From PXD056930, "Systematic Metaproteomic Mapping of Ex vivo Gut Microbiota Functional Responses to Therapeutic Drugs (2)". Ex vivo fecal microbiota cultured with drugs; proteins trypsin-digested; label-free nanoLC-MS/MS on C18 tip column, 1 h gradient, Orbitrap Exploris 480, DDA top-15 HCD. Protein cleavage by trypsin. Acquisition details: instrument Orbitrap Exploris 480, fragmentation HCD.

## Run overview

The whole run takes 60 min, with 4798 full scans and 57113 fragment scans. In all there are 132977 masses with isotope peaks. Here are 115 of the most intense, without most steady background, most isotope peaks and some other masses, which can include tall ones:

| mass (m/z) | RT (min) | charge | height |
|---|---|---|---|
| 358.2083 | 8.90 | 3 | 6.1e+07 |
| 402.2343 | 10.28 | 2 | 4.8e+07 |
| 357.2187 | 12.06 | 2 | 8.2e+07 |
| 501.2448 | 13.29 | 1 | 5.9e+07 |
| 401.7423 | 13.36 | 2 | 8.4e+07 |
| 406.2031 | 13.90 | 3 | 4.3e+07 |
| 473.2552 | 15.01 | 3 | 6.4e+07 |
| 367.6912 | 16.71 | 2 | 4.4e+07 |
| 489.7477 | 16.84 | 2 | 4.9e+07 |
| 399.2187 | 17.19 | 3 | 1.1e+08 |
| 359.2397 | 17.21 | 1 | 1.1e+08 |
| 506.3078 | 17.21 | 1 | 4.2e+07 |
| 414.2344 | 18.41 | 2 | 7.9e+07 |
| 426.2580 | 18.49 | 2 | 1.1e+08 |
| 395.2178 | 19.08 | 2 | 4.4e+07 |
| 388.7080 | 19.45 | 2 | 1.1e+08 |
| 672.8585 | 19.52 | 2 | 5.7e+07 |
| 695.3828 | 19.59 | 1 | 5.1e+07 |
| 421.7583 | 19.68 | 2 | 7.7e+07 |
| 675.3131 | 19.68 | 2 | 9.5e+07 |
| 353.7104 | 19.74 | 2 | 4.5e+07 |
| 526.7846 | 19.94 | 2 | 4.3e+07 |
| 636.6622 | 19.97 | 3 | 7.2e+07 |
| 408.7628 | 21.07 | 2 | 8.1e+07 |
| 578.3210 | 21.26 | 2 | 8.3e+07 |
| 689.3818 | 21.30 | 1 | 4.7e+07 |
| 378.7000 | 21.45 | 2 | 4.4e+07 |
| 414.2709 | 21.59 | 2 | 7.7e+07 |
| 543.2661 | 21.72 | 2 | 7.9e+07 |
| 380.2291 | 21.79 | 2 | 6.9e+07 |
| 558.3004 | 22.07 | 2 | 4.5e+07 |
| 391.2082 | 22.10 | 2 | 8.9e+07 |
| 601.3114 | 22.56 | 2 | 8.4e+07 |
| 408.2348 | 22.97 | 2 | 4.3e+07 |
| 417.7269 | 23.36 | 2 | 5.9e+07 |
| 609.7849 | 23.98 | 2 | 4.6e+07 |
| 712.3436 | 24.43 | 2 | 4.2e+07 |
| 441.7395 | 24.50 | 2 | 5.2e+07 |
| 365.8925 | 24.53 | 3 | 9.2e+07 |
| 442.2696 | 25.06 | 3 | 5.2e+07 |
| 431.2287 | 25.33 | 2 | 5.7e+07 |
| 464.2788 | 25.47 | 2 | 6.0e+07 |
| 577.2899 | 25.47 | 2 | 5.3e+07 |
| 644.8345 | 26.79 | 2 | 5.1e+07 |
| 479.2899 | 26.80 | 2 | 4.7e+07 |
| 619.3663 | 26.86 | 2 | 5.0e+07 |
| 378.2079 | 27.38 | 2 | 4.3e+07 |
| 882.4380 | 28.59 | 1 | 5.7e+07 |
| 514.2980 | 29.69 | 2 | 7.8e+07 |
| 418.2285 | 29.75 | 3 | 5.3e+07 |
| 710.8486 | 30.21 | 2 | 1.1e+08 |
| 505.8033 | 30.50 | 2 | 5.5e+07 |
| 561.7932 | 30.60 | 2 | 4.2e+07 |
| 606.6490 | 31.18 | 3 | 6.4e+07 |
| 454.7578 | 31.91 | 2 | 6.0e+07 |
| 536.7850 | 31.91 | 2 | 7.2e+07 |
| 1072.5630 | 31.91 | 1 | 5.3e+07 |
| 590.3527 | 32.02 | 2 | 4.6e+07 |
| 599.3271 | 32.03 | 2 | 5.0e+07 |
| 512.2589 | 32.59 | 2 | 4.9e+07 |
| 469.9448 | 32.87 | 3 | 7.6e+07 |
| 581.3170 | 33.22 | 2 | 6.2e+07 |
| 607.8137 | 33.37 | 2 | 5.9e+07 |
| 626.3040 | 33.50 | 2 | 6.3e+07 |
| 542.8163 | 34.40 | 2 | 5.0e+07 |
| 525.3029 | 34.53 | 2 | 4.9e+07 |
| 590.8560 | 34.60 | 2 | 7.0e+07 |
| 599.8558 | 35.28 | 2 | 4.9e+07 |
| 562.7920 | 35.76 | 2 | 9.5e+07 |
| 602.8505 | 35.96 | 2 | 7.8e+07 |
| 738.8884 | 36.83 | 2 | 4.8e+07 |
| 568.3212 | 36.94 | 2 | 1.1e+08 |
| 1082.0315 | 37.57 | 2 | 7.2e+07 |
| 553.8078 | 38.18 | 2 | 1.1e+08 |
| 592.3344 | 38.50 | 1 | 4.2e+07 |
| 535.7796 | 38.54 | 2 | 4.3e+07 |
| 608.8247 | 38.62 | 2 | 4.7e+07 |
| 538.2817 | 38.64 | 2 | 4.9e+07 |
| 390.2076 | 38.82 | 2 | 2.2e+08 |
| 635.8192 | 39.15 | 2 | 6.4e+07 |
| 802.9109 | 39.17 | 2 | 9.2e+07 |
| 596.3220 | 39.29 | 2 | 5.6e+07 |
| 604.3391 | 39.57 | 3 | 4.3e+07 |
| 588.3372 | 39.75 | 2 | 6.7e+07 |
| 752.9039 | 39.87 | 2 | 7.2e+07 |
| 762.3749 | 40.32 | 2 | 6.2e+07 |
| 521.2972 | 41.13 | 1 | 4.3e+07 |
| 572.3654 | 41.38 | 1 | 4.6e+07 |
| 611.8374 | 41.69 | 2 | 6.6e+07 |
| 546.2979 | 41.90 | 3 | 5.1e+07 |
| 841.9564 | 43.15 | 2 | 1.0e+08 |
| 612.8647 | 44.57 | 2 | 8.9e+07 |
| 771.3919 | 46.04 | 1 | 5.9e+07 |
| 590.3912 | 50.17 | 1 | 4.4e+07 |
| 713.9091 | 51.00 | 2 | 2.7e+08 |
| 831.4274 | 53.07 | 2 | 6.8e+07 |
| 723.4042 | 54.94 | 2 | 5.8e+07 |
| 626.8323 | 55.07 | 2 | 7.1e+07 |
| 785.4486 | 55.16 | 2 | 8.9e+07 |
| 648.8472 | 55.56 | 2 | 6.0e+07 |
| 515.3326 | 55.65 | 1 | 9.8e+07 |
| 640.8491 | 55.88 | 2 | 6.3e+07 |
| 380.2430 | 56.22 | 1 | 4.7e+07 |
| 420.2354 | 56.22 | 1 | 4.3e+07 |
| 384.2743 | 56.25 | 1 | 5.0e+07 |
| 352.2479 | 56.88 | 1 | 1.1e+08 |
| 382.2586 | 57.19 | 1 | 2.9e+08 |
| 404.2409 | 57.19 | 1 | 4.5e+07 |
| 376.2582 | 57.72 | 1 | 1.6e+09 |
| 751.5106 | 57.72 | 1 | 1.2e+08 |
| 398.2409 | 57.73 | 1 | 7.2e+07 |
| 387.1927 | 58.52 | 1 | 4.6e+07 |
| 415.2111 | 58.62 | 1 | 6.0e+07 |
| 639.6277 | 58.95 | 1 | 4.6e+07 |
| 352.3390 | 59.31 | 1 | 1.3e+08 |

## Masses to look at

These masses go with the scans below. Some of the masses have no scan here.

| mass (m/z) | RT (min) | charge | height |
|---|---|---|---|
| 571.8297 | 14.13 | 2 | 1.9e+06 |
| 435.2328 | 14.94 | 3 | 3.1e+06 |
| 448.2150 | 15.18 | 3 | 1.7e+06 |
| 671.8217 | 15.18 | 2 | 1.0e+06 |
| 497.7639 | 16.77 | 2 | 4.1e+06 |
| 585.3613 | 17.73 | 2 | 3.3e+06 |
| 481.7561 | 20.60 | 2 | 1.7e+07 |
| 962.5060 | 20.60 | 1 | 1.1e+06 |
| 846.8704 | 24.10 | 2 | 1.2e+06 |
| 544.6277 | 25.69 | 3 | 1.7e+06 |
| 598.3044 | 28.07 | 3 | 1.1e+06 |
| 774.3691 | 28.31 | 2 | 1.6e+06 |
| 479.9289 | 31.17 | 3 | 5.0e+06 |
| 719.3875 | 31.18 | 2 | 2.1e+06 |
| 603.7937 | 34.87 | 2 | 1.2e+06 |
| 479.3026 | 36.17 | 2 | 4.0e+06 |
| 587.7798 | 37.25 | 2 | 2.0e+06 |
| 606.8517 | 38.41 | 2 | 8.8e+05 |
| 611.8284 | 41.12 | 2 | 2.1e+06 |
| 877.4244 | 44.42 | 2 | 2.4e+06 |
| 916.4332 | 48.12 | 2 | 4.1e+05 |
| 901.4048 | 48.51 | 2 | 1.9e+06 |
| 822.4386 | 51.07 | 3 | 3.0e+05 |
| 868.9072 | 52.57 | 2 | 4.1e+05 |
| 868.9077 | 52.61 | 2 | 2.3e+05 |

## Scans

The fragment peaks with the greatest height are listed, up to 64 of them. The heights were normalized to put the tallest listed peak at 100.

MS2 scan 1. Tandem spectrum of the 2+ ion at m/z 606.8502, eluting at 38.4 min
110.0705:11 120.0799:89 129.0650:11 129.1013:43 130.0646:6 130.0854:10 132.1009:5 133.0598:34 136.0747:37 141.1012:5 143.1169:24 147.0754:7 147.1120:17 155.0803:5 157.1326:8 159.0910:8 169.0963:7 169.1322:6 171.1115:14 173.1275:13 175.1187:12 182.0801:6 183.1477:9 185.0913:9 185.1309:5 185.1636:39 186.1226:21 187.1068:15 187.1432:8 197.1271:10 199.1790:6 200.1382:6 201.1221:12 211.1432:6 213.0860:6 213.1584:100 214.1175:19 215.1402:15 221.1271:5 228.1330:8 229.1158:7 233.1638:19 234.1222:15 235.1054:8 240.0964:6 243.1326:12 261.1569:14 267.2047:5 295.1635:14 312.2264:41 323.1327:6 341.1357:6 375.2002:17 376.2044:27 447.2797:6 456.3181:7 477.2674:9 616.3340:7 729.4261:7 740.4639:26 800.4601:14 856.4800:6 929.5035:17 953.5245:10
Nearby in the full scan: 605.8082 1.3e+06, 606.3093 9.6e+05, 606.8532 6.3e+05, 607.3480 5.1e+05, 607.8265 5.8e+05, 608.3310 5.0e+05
Putative peptide: GIIEALNANGIK - 90%
Identified fragments:
* 129.1013 = y1-H2O
* 130.0854 = y1-NH3
* 143.1169 = a2
* 147.1120 = y1
* 171.1115 = b2
* 616.3340 = y6
* 729.4261 = y7
* 800.4601 = y8
* 929.5035 = y9

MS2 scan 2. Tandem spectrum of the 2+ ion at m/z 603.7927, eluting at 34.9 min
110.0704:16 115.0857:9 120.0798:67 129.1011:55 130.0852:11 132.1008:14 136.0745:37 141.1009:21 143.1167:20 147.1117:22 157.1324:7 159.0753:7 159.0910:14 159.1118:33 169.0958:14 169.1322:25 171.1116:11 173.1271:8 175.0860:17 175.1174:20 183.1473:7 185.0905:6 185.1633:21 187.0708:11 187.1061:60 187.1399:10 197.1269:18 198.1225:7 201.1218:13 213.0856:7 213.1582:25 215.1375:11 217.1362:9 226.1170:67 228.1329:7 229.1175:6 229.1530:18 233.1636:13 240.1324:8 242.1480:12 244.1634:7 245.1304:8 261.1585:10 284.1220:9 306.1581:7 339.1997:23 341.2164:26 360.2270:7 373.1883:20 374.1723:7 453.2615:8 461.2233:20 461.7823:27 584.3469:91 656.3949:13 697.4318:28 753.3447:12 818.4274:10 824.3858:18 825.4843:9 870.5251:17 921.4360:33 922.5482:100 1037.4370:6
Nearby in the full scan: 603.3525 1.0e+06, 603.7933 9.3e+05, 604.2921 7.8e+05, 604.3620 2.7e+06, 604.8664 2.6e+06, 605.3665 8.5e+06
Putative peptide: ADVPAGDWTFK - 90%
Identified fragments:
* 120.0798 = immonium F
* 129.1011 = y1-H2O
* 130.0852 = y1-NH3
* 147.1117 = y1
* 159.0753 = a2
* 159.0910 = immonium W
* 187.0708 = b2
* 461.2233 = y8^2
* 753.3447 = y6
* 824.3858 = y7
* 921.4360 = y8

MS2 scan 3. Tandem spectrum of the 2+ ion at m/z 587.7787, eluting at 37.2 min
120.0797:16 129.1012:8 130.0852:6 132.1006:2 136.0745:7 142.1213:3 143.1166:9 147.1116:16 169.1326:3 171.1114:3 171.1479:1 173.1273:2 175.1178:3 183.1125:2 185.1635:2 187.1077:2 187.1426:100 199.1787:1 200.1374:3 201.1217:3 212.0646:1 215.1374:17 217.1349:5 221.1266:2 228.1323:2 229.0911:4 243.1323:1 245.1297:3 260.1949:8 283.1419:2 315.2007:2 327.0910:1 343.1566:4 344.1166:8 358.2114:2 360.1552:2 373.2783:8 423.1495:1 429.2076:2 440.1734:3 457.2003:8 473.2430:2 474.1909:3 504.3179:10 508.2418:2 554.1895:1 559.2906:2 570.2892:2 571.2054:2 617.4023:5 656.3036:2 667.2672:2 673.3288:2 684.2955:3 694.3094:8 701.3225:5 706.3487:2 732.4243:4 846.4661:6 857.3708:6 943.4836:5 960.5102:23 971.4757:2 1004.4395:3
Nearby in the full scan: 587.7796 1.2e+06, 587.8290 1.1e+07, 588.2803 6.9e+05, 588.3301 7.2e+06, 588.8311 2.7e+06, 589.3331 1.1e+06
Putative peptide: GLFYGEEGFR - 45% or GIFYGEEGFR - 45%
Identified fragments (best match):
* 120.0797 = immonium F
* 136.0745 = immonium Y
* 143.1166 = a2
* 171.1114 = b2
* 175.1178 = y1
* 508.2418 = y4
* 694.3094 = y6
* 857.3708 = y7
* 1004.4395 = y8
Probable second peptide in the scan: TLNNDIMLIK/2 at m/z 587.83, with y1 147.1116, b2 215.1374, y2 260.1949, y3 373.2783, y4 504.3179, y5 617.4023, y6 732.4243, y7 846.4661, y8 960.5102

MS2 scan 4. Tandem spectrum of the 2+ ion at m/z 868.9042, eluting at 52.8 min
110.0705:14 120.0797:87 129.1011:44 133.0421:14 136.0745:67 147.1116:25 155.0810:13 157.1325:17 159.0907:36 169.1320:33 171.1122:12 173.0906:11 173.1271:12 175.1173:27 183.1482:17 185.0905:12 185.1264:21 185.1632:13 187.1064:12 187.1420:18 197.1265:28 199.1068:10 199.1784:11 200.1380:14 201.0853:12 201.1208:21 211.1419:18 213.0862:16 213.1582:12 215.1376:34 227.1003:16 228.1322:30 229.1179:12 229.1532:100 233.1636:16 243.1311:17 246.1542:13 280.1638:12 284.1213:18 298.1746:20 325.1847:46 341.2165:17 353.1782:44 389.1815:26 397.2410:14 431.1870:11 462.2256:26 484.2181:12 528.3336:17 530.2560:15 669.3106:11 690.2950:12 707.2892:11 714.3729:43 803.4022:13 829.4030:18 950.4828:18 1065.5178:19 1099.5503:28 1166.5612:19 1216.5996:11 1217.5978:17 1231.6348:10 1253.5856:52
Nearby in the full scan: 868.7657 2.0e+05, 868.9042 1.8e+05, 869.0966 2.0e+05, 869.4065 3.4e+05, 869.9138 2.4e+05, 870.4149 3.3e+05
Putative peptide: [-17.0265]-QGALMSTDFELVSEAR - 90%
Identified fragments:
* 120.0797 = immonium F
* 175.1173 = y1
* 246.1542 = y2
* 325.1847 = a4
* 353.1782 = b4
* 462.2256 = y4
* 484.2181 = b5
* 950.4828 = y8
* 1065.5178 = y9
* 1166.5612 = y10
* 1253.5856 = y11

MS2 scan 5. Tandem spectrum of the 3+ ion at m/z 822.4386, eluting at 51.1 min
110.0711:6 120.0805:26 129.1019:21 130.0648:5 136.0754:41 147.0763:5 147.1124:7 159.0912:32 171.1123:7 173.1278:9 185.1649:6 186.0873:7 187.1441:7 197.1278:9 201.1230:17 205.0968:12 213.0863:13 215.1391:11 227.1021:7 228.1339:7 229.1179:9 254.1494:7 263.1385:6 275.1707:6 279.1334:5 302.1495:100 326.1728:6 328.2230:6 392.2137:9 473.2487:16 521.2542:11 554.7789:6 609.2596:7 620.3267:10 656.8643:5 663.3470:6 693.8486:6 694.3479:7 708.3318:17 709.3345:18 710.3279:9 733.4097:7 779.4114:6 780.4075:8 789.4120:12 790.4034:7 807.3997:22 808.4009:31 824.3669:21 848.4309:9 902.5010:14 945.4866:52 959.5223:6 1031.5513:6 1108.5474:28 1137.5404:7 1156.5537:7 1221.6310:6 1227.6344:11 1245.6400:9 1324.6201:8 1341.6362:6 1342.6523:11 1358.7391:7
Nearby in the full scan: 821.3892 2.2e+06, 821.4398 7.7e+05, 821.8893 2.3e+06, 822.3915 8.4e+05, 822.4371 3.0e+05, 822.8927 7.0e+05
Putative peptide: KLNGIDFLGQGTIYPDIVESGTK - 90%
Identified fragments:
* 120.0805 = immonium F
* 129.1019 = y1-H2O
* 136.0754 = immonium Y
* 147.1124 = y1
* 171.1123 = int GI
* 186.0873 = int GQ
* 187.1441 = int TI-CO
* 197.1278 = int TI-H2O
* 201.1230 = int ID-CO
* 213.0863 = int PD
* 215.1391 = int TI
* 228.1339 = int LN
* 229.1179 = int ID
* 302.1495 = y6-NH3^2
* 326.1728 = int PDI
* 392.2137 = y4
* 473.2487 = y9^2
* 521.2542 = y5
* 554.7789 = y10^2
* 620.3267 = y6
* 733.4097 = y7
* 848.4309 = y8
* 945.4866 = y9
* 1108.5474 = y10
* 1221.6310 = y11
* 1227.6344 = b12-NH3

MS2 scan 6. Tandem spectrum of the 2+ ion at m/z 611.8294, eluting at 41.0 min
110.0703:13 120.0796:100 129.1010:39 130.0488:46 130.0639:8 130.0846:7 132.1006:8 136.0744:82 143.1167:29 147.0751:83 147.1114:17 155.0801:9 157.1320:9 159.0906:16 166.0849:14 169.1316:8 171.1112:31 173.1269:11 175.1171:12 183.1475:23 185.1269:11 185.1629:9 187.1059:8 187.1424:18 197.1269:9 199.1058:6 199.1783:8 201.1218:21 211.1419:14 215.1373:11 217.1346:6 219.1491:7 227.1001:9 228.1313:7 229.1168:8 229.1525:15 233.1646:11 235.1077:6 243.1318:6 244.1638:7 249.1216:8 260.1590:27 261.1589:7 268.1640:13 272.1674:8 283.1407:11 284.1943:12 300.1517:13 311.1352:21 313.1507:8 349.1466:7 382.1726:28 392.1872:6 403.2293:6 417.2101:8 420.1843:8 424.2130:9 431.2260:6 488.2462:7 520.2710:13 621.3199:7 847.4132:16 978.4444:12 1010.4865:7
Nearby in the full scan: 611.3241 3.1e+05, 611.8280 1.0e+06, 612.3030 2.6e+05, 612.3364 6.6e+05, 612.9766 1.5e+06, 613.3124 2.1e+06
Putative peptide: LGGYAAYGPILQ - 30% or none of these - 70%
Identified fragments:
* 130.0488 = y1-NH3
* 136.0744 = immonium Y
* 143.1167 = a2
* 147.0751 = y1
* 171.1112 = b2
* 228.1313 = b3
* 243.1318 = y2-NH3
* 260.1590 = y2
* 268.1640 = int GPI
* 431.2260 = int YGPI

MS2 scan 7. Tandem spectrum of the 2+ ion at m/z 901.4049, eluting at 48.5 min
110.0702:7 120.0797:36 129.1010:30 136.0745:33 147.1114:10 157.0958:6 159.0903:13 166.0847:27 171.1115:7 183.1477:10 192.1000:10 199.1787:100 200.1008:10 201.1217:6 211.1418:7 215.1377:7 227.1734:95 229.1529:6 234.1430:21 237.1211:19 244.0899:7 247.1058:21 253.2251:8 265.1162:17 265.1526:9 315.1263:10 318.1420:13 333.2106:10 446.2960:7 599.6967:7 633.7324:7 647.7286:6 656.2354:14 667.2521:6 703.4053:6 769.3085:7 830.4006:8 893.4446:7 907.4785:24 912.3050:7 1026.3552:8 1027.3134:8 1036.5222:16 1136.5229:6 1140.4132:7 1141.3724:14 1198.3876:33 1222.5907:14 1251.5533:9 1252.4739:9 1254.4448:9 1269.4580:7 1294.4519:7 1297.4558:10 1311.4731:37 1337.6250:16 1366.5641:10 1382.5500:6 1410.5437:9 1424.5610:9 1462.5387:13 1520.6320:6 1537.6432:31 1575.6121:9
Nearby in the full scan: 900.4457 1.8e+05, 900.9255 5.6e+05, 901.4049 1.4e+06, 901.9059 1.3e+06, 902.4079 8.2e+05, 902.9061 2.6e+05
Putative peptide: LLIGDDEHGWDDNGVF - 99%
Identified fragments:
* 110.0702 = immonium H
* 120.0797 = immonium F
* 159.0903 = immonium W
* 166.0847 = y1
* 199.1787 = a2
* 227.1734 = b2
* 265.1526 = y2
* 1136.5229 = b10
* 1251.5533 = b11
* 1462.5387 = y13
* 1537.6432 = b14
* 1575.6121 = y14

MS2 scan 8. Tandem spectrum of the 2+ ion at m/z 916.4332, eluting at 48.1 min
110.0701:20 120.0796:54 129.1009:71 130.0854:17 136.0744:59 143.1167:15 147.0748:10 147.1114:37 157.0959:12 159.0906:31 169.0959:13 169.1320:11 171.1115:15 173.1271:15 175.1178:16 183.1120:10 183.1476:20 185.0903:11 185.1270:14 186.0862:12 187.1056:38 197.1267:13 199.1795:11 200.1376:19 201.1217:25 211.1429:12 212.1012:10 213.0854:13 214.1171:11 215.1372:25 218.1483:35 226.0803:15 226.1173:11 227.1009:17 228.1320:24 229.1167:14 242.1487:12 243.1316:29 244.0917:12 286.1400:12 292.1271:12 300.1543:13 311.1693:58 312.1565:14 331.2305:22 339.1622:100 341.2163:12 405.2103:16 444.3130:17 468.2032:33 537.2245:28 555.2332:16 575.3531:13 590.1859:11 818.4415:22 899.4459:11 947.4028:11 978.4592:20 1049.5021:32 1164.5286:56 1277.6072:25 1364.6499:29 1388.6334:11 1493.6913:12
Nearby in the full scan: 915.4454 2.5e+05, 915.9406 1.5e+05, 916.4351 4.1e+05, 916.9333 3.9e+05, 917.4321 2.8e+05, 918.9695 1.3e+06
Putative peptide: AN[-17.0265]GLESLDAC[+57.0215]NEMLLAK - 50% or none of these - 50%
Identified fragments:
* 129.1009 = y1-H2O
* 130.0854 = y1-NH3
* 147.1114 = y1
* 200.1376 = y2-H2O
* 201.1217 = y2-NH3
* 218.1483 = y2
* 226.0803 = b3
* 300.1543 = int GLE
* 311.1693 = a4
* 331.2305 = y3
* 339.1622 = b4
* 444.3130 = y4
* 468.2032 = b5
* 537.2245 = b6-H2O
* 555.2332 = b6
* 575.3531 = y5
* 818.4415 = y7
* 978.4592 = y8
* 1049.5021 = y9
* 1164.5286 = y10
* 1277.6072 = y11
* 1364.6499 = y12
* 1493.6913 = y13

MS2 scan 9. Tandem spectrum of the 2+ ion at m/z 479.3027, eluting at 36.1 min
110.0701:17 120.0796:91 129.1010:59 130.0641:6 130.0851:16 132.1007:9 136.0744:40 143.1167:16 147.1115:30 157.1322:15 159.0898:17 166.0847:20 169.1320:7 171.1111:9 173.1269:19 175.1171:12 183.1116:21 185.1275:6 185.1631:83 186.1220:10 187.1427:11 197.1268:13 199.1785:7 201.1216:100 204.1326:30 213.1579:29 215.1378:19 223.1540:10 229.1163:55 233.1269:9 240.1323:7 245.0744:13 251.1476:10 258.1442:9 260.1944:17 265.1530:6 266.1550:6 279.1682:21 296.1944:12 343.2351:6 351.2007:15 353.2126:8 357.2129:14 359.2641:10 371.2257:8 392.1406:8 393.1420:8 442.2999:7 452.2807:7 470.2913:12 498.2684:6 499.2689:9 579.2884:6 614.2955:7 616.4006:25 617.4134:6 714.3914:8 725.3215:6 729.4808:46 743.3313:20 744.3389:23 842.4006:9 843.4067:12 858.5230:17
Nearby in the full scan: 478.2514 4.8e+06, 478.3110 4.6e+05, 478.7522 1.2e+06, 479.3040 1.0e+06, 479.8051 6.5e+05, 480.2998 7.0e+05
Putative peptide: VELGSIVIK - 99%
Identified fragments:
* 129.1010 = y1-H2O
* 130.0851 = y1-NH3
* 147.1115 = y1
* 201.1216 = a2
* 229.1163 = b2
* 240.1323 = int LGS-H2O
* 258.1442 = int LGS
* 260.1944 = y2
* 357.2129 = int GSIV
* 359.2641 = y3
* 371.2257 = int LGSI
* 470.2913 = prec-H2O^2
* 616.4006 = y6
* 729.4808 = y7
* 858.5230 = y8

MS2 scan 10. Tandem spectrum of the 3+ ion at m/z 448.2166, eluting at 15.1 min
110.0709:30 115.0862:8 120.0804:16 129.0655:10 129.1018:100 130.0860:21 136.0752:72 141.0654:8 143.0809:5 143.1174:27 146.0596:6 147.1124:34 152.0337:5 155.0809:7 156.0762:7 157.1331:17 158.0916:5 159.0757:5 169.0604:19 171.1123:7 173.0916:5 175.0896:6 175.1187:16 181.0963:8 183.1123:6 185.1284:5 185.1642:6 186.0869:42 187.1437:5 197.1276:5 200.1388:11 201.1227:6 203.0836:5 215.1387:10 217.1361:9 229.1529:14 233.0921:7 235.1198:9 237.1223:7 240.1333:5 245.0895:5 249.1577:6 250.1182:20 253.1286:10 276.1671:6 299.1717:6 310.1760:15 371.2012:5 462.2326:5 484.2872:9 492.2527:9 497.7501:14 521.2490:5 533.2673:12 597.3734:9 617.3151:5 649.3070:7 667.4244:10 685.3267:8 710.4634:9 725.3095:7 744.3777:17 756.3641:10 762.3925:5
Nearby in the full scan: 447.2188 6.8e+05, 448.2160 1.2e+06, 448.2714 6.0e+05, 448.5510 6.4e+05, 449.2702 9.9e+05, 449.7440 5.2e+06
Putative peptide: NYAAVDRGGEYK - 90%
Identified fragments:
* 129.1018 = y1-H2O
* 130.0860 = y1-NH3
* 136.0752 = immonium Y
* 147.1124 = y1
* 250.1182 = a2
* 310.1760 = y2
* 371.2012 = int VDR
* 462.2326 = y8^2
* 497.7501 = y9^2
* 533.2673 = y10^2

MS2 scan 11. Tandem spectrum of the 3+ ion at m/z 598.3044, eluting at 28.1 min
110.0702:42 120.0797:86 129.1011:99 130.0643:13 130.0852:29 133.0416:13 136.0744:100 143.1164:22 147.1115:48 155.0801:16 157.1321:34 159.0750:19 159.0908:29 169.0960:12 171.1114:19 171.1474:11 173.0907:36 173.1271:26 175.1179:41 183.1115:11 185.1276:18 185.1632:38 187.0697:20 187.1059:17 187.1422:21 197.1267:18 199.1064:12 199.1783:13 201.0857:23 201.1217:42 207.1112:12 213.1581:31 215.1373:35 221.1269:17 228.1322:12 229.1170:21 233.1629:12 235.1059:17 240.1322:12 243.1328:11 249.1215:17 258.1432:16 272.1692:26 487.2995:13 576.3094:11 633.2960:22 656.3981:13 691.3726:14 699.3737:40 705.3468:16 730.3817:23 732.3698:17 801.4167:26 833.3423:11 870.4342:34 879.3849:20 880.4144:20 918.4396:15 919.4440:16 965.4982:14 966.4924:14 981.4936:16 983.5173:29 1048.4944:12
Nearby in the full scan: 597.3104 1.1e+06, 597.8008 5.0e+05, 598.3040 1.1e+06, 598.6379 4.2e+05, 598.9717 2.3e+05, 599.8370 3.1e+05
Putative peptide: AEGVGHAQEIANEIQAR - 75% or none of these - 25%
Identified fragments:
* 110.0702 = immonium H
* 173.0907 = a2
* 175.1179 = y1
* 201.0857 = b2
* 487.2995 = y4
* 730.3817 = y6
* 801.4167 = y7
* 879.3849 = b9

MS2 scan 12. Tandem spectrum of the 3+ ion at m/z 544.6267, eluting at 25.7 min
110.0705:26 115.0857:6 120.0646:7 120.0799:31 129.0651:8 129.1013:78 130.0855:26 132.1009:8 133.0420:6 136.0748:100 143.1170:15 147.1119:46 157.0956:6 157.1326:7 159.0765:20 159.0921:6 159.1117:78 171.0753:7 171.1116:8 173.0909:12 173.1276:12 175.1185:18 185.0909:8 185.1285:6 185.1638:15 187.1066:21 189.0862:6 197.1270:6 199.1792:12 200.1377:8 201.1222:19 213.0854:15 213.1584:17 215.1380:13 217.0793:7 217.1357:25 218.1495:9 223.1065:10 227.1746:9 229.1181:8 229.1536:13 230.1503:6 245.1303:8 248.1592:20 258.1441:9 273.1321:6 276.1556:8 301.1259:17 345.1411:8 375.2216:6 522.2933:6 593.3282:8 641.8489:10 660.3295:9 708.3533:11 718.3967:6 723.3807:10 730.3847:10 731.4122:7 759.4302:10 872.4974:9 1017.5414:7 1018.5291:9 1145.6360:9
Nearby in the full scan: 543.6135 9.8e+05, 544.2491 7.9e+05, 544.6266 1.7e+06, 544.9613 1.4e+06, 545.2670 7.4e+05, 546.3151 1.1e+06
Putative peptide: SVYHKEGLDEIITK - 99%
Identified fragments:
* 110.0705 = immonium H
* 129.1013 = y1-H2O
* 130.0855 = y1-NH3
* 136.0748 = immonium Y
* 147.1119 = y1
* 159.1117 = a2
* 187.1066 = b2
* 229.1536 = y4-NH3^2
* 230.1503 = y2-H2O
* 248.1592 = y2
* 641.8489 = y11^2
* 718.3967 = y6
* 723.3807 = y12^2
* 1017.5414 = y9
* 1145.6360 = y10

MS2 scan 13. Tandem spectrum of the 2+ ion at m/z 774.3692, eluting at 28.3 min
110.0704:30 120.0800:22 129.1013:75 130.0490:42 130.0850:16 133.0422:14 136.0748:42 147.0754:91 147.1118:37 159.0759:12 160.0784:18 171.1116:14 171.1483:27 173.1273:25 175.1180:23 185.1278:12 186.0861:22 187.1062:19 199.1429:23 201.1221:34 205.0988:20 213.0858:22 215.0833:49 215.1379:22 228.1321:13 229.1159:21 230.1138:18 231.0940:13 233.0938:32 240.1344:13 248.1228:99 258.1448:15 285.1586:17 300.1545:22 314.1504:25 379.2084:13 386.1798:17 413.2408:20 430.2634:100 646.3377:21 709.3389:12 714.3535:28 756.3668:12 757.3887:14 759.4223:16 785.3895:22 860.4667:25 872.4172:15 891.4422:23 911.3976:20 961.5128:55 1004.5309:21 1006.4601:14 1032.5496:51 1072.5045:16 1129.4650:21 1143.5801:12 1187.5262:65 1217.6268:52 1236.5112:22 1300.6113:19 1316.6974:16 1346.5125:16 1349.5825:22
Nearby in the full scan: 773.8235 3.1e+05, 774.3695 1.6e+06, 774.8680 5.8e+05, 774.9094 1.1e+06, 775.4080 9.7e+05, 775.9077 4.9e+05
Putative peptide: TFHTGGIASAEDITQ - 99%
Identified fragments:
* 110.0704 = immonium H
* 120.0800 = immonium F
* 130.0490 = y1-NH3
* 147.0754 = y1
* 228.1321 = int GGI
* 230.1138 = y2-H2O
* 231.0940 = y2-NH3
* 248.1228 = y2
* 386.1798 = b3
* 714.3535 = b7
* 785.3895 = b8
* 872.4172 = b9
* 1072.5045 = b11
* 1187.5262 = b12
* 1300.6113 = b13

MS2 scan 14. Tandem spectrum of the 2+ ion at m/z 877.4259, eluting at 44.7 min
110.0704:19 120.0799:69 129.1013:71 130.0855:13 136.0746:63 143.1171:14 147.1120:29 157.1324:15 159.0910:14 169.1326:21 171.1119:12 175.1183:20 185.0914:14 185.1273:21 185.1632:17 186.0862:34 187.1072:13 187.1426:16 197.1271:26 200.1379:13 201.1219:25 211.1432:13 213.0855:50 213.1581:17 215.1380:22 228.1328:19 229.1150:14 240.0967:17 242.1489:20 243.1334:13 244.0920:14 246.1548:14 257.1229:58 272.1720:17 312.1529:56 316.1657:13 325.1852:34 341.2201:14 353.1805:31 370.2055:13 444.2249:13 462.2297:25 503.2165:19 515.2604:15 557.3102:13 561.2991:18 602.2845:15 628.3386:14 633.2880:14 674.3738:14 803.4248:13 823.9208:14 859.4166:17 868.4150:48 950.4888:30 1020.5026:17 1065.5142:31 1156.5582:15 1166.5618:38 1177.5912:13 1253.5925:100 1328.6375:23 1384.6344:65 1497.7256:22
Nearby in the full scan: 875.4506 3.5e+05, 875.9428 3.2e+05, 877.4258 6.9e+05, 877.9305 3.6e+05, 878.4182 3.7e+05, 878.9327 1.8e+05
Against scan 4, the neutral mass is about 17.04 Da heavier. The peaks in common include that scan's y1, y2, y4, y8, y9, y10 and y11.
Putative peptide: QGALMSTDFELVSEAR - 99%
Identified fragments:
* 120.0799 = immonium F
* 157.1324 = int AL-CO
* 175.1183 = y1
* 185.1273 = int AL
* 185.1632 = int LV-CO
* 186.0862 = b2
* 187.1072 = int VS
* 213.1581 = int LV
* 215.1380 = int EL-CO
* 240.0967 = b3-NH3
* 242.1489 = int GAL
* 243.1334 = int EL
* 246.1548 = y2
* 257.1229 = b3
* 316.1657 = int ALM
* 353.1805 = b4-NH3
* 370.2055 = b4
* 462.2297 = y4
* 561.2991 = y5
* 674.3738 = y6
* 803.4248 = y7
* 868.4150 = prec-H2O^2
* 950.4888 = y8
* 1065.5142 = y9
* 1166.5618 = y10
* 1253.5925 = y11
* 1384.6344 = y12
* 1497.7256 = y13

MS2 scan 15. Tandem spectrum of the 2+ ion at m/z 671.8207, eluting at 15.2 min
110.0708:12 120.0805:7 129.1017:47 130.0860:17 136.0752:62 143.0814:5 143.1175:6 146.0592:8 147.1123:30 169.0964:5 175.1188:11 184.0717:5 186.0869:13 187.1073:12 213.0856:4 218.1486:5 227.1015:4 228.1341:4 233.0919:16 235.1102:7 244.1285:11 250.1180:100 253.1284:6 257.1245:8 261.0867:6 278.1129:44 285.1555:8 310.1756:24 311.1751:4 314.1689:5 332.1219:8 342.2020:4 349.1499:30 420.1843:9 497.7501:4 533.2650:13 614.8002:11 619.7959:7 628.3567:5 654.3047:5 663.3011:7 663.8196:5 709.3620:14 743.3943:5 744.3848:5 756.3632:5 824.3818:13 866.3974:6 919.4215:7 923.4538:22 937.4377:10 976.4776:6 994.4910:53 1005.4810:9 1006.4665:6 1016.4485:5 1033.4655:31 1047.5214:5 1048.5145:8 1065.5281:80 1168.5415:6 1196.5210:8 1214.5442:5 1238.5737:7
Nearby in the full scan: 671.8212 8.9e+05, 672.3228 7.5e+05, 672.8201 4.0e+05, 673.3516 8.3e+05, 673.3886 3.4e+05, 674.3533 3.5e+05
The same neutral mass as scan 10, in a different charge state and at about the same time. Shared peaks include that scan's y1, y2, y9^2 and y10^2.
Putative peptide: NYAAVDRGGEYK - 99%
Identified fragments:
* 129.1017 = y1-H2O
* 130.0860 = y1-NH3
* 136.0752 = immonium Y
* 143.0814 = int AA
* 147.1123 = y1
* 250.1180 = a2
* 261.0867 = b2-NH3
* 278.1129 = b2
* 310.1756 = y2
* 332.1219 = b3-NH3
* 349.1499 = b3
* 420.1843 = b4
* 497.7501 = y9^2
* 533.2650 = y10^2
* 614.8002 = y11^2
* 663.3011 = prec-NH3^2
* 709.3620 = y6
* 824.3818 = y7
* 923.4538 = y8
* 976.4776 = y9-H2O
* 994.4910 = y9
* 1016.4485 = b10-NH3
* 1033.4655 = b10
* 1047.5214 = y10-H2O
* 1065.5281 = y10
* 1196.5210 = b11

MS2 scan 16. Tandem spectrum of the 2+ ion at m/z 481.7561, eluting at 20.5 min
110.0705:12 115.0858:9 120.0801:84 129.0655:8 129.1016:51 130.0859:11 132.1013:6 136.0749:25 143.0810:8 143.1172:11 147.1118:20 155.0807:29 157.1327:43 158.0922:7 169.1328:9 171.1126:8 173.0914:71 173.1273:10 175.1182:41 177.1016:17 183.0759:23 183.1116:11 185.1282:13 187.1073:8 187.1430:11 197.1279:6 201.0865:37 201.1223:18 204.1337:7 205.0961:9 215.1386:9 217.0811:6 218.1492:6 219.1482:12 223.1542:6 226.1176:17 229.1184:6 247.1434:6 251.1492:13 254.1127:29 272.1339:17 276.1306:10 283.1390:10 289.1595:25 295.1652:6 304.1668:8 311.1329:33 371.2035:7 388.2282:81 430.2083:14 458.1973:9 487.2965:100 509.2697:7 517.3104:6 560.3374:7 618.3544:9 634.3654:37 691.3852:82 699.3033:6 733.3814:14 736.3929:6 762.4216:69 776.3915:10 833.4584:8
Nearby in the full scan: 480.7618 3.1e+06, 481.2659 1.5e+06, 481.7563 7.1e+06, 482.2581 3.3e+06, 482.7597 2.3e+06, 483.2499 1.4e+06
Putative peptide: EAAGFVVNR - 99%
Identified fragments:
* 115.0858 = int AA-CO
* 120.0801 = immonium F
* 129.0655 = int AG
* 143.0810 = int AA
* 158.0922 = y1-NH3
* 173.0914 = a2
* 175.1182 = y1
* 177.1016 = int GF-CO
* 183.0759 = b2-H2O
* 201.0865 = b2
* 205.0961 = int GF
* 219.1482 = int FV-CO
* 247.1434 = int FV
* 254.1127 = b3-H2O
* 272.1339 = y2-NH3
* 276.1306 = int AGF
* 289.1595 = y2
* 304.1668 = int GFV
* 311.1329 = b4-H2O
* 371.2035 = y3-NH3
* 388.2282 = y3
* 458.1973 = b5-H2O
* 487.2965 = y4
* 634.3654 = y5
* 691.3852 = y6
* 762.4216 = y7
* 833.4584 = y8

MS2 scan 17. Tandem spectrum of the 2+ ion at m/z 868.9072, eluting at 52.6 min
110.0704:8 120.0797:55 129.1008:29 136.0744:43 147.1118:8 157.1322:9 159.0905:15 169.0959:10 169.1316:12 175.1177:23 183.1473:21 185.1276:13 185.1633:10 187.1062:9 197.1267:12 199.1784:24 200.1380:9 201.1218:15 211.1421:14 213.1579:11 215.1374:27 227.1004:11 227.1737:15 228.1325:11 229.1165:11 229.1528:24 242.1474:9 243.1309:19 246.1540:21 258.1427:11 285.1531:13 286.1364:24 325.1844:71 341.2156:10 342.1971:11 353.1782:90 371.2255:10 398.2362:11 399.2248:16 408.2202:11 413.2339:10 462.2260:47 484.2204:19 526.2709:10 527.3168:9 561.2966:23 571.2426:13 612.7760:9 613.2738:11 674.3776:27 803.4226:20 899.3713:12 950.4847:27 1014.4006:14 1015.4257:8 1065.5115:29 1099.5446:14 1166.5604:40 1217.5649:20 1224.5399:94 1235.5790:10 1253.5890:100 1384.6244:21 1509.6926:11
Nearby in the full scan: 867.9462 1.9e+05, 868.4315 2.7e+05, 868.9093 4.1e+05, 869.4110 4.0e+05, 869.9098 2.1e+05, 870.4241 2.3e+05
The same precursor as scan 4 and at about the same time. The peaks in common include scan 4's b5, y1, y2, y4, y8, y9, y10 and y11.
Putative peptide: [-17.0265]-QGALMSTDFELVSEAR - 99%
Identified fragments:
* 120.0797 = immonium F
* 157.1322 = int AL-CO
* 169.0959 = int VS-H2O
* 175.1177 = y1
* 185.1276 = int AL
* 185.1633 = int LV-CO
* 187.1062 = int VS
* 213.1579 = int LV
* 215.1374 = int EL-CO
* 242.1474 = int GAL
* 243.1309 = int EL
* 246.1540 = y2
* 325.1844 = a4
* 342.1971 = int ELV
* 353.1782 = b4
* 462.2260 = y4
* 484.2204 = b5
* 561.2966 = y5
* 571.2426 = b6
* 674.3776 = y6
* 803.4226 = y7
* 950.4847 = y8
* 1065.5115 = y9
* 1166.5604 = y10
* 1235.5790 = y11-H2O
* 1253.5890 = y11
* 1384.6244 = y12
Probable second peptide in the scan: LLNGIPIDEEDFFGR/2 at m/z 867.94, with b2 227.1737, b3 341.2156, b4 398.2362, y4 526.2709, y10 1224.5399

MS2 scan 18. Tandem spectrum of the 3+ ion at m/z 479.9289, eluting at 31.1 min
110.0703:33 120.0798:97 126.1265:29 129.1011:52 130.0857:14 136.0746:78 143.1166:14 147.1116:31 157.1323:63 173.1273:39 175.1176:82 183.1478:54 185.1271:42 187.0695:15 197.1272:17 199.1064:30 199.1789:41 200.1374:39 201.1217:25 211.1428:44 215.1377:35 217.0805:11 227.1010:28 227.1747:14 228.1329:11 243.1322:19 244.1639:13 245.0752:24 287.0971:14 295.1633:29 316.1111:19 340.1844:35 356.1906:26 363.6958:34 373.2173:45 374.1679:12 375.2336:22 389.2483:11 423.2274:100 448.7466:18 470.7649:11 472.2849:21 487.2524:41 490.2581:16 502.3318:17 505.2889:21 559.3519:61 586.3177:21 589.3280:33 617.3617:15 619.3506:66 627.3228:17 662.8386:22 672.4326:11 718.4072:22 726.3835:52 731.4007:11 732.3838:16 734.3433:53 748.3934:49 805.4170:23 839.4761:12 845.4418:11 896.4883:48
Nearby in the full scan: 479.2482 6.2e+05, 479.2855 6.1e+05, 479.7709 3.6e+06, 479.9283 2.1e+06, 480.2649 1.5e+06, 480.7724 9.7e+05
Putative peptide: IADELGLHVDTVR - 99%
Identified fragments:
* 110.0703 = immonium H
* 157.1323 = a2
* 175.1176 = y1
* 185.1271 = b2
* 295.1633 = y5^2
* 316.1111 = int ADE
* 363.6958 = y6^2
* 375.2336 = y3
* 448.7466 = y8^2
* 490.2581 = y4
* 505.2889 = y9^2
* 589.3280 = y5
* 627.3228 = y11^2
* 662.8386 = y12^2
* 726.3835 = y6
* 896.4883 = y8

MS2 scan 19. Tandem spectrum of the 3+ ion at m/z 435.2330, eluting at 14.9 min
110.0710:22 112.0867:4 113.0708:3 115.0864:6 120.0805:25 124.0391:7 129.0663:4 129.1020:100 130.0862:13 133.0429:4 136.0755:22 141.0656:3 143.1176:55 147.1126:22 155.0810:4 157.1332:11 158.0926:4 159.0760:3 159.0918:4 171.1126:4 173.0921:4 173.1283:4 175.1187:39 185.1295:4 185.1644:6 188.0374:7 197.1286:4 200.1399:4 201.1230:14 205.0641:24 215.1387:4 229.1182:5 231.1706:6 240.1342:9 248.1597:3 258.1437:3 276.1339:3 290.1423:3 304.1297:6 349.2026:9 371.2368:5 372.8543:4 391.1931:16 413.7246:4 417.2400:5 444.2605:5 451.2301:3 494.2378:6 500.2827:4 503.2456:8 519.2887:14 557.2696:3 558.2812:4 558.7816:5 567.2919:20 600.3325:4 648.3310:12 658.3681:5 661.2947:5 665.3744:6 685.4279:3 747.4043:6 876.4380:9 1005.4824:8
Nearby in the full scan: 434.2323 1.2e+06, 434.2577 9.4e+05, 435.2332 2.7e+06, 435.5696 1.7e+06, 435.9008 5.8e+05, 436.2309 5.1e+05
Putative peptide: GIKEEVEKTDR - 99%
Identified fragments:
* 112.0867 = immonium R-NH3
* 143.1176 = a2
* 158.0926 = y1-NH3
* 171.1126 = b2
* 175.1187 = y1
* 290.1423 = y2
* 391.1931 = y3
* 494.2378 = y8-H2O^2
* 503.2456 = y8^2
* 519.2887 = y4
* 558.7816 = y9-NH3^2
* 567.2919 = y9^2
* 648.3310 = y5
* 747.4043 = y6
* 876.4380 = y7
* 1005.4824 = y8

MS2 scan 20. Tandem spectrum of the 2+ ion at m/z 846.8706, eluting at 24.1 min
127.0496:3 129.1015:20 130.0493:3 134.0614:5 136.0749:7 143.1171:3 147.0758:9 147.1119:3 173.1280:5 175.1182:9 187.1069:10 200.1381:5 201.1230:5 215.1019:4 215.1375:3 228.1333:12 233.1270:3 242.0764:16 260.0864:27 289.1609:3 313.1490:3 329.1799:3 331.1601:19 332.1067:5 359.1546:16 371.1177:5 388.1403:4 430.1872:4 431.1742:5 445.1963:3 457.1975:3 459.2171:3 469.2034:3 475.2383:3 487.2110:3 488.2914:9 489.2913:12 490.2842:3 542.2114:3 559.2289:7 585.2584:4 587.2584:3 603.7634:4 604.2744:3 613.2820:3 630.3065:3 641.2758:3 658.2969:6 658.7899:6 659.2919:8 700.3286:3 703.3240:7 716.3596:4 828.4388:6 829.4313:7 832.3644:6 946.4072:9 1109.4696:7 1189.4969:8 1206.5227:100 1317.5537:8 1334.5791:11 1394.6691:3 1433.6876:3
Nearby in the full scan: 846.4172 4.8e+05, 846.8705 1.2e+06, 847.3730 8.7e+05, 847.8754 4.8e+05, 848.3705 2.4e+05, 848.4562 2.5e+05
Putative peptide: GSDVQPYNENNWNR - 99%
Identified fragments:
* 127.0496 = b2-H2O
* 136.0749 = immonium Y
* 175.1182 = y1
* 187.1069 = int DV-CO
* 200.1381 = int VQ-CO
* 215.1019 = int DV
* 228.1333 = int VQ
* 242.0764 = b3-H2O
* 260.0864 = b3
* 289.1609 = y2
* 331.1601 = a4
* 359.1546 = b4
* 459.2171 = a5
* 469.2034 = b5-H2O
* 475.2383 = y3
* 487.2110 = b5
* 603.7634 = y9^2
* 658.7899 = y10-H2O^2
* 659.2919 = y10-H2O^2+i
* 703.3240 = y5
* 832.3644 = y6
* 946.4072 = y7
* 1109.4696 = y8
* 1189.4969 = y9-NH3
* 1206.5227 = y9
* 1317.5537 = y10-NH3
* 1334.5791 = y10

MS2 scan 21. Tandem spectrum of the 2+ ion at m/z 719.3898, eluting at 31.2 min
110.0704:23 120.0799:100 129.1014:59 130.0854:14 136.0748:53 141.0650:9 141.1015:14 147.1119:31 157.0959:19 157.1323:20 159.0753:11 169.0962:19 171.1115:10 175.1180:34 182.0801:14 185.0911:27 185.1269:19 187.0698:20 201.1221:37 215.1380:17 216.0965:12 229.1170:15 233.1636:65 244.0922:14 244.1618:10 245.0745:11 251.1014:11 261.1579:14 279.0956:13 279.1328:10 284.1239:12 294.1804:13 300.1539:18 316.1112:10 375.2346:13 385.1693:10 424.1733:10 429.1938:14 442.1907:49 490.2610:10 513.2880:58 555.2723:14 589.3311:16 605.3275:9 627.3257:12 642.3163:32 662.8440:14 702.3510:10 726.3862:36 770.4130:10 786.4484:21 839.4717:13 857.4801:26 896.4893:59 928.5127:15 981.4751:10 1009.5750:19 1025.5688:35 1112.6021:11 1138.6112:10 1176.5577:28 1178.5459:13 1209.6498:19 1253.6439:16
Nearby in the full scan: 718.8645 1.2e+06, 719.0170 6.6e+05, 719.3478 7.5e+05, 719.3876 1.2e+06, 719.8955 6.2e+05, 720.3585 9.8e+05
The same neutral mass as scan 18, at another charge and at about the same time. The peaks in common include that scan's y1, y3, y4, y5, y6, y8, y11^2 and y12^2.
Putative peptide: IADELGLHVDTVR - 99%
Identified fragments:
* 110.0704 = immonium H
* 157.1323 = a2
* 175.1180 = y1
* 185.1269 = b2
* 300.1539 = b3
* 316.1112 = int ADE
* 375.2346 = y3
* 429.1938 = b4
* 490.2610 = y4
* 589.3311 = y5
* 627.3257 = y11^2
* 662.8440 = y12^2
* 726.3862 = y6
* 839.4717 = y7
* 896.4893 = y8
* 1009.5750 = y9
* 1138.6112 = y10
* 1253.6439 = y11

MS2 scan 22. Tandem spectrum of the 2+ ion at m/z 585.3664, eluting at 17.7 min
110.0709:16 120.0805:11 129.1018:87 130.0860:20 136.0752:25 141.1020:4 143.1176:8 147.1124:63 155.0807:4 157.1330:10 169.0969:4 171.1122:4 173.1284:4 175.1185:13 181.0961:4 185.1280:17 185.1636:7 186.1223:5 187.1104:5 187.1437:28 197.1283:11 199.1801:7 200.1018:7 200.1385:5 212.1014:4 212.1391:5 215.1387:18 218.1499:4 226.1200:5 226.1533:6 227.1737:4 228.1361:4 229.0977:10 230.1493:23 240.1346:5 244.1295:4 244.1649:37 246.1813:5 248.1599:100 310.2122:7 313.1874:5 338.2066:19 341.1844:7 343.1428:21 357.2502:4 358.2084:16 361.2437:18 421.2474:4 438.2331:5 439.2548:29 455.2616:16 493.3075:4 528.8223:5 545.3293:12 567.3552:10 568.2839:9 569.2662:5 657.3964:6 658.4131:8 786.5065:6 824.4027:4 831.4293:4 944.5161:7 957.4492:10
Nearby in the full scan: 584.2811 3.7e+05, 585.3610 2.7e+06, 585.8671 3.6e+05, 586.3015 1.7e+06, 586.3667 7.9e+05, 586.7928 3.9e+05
Putative peptide: LAAQKLPVTTK - 99%
Identified fragments:
* 129.1018 = y1-H2O
* 130.0860 = y1-NH3
* 147.1124 = y1
* 157.1330 = a2
* 185.1280 = b2
* 230.1493 = y2-H2O
* 248.1599 = y2
* 310.2122 = int LPV
* 493.3075 = y9^2
* 528.8223 = y10^2
* 545.3293 = y5
* 658.4131 = y6
* 786.5065 = y7

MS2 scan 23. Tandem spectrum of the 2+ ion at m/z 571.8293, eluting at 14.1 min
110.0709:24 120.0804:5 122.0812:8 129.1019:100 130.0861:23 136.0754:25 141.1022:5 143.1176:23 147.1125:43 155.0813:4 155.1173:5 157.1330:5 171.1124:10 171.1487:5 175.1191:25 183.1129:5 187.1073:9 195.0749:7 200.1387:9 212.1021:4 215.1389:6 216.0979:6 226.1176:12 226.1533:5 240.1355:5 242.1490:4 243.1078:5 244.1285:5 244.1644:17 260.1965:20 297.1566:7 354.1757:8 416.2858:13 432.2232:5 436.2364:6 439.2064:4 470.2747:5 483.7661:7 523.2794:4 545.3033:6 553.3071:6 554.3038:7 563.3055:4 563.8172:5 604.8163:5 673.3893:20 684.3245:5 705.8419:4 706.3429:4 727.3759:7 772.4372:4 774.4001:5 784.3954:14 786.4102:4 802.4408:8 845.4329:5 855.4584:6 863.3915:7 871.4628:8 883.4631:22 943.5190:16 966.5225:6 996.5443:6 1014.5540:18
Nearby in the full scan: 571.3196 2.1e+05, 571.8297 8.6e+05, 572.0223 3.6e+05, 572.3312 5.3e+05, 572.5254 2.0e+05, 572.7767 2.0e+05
Putative peptide: KAGNVAADGVIK - 99%
Identified fragments:
* 129.1019 = y1-H2O
* 130.0861 = y1-NH3
* 147.1125 = y1
* 183.1129 = b2-NH3
* 200.1387 = b2
* 240.1355 = b3-NH3
* 242.1490 = int VAA
* 243.1078 = int AGN
* 260.1965 = y2
* 354.1757 = b4-NH3
* 416.2858 = y4
* 470.2747 = b5
* 673.3893 = y7
* 727.3759 = b8
* 784.3954 = b9
* 883.4631 = b10
* 943.5190 = y10
* 996.5443 = b11
* 1014.5540 = y11

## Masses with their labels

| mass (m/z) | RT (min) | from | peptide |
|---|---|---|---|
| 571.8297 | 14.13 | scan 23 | KAGNVAADGVIK |
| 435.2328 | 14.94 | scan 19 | GIKEEVEKTDR |
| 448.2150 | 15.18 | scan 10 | NYAAVDRGGEYK |
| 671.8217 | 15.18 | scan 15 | NYAAVDRGGEYK |
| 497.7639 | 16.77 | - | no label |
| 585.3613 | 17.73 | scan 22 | LAAQKLPVTTK |
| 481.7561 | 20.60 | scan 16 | EAAGFVVNR |
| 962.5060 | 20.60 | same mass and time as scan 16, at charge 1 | EAAGFVVNR |
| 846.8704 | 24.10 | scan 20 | GSDVQPYNENNWNR |
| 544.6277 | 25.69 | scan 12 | SVYHKEGLDEIITK |
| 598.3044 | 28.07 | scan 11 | AEGVGHAQEIANEIQAR (uncertain) |
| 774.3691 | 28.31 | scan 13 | TFHTGGIASAEDITQ |
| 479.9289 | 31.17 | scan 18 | IADELGLHVDTVR |
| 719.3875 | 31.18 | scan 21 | IADELGLHVDTVR |
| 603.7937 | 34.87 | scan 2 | ADVPAGDWTFK |
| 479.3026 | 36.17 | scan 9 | VELGSIVIK |
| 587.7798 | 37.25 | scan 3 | GLFYGEEGFR (I or L uncertain) |
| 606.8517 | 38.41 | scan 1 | GIIEALNANGIK |
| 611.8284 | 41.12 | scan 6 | LGGYAAYGPILQ (only a guess) |
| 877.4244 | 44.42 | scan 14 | QGALMSTDFELVSEAR |
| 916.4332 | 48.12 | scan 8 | AN[-17.0265]GLESLDAC[+57.0215]NEMLLAK (uncertain) |
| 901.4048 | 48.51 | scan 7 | LLIGDDEHGWDDNGVF |
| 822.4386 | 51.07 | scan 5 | KLNGIDFLGQGTIYPDIVESGTK |
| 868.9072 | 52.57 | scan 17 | [-17.0265]-QGALMSTDFELVSEAR |
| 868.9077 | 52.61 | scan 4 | [-17.0265]-QGALMSTDFELVSEAR |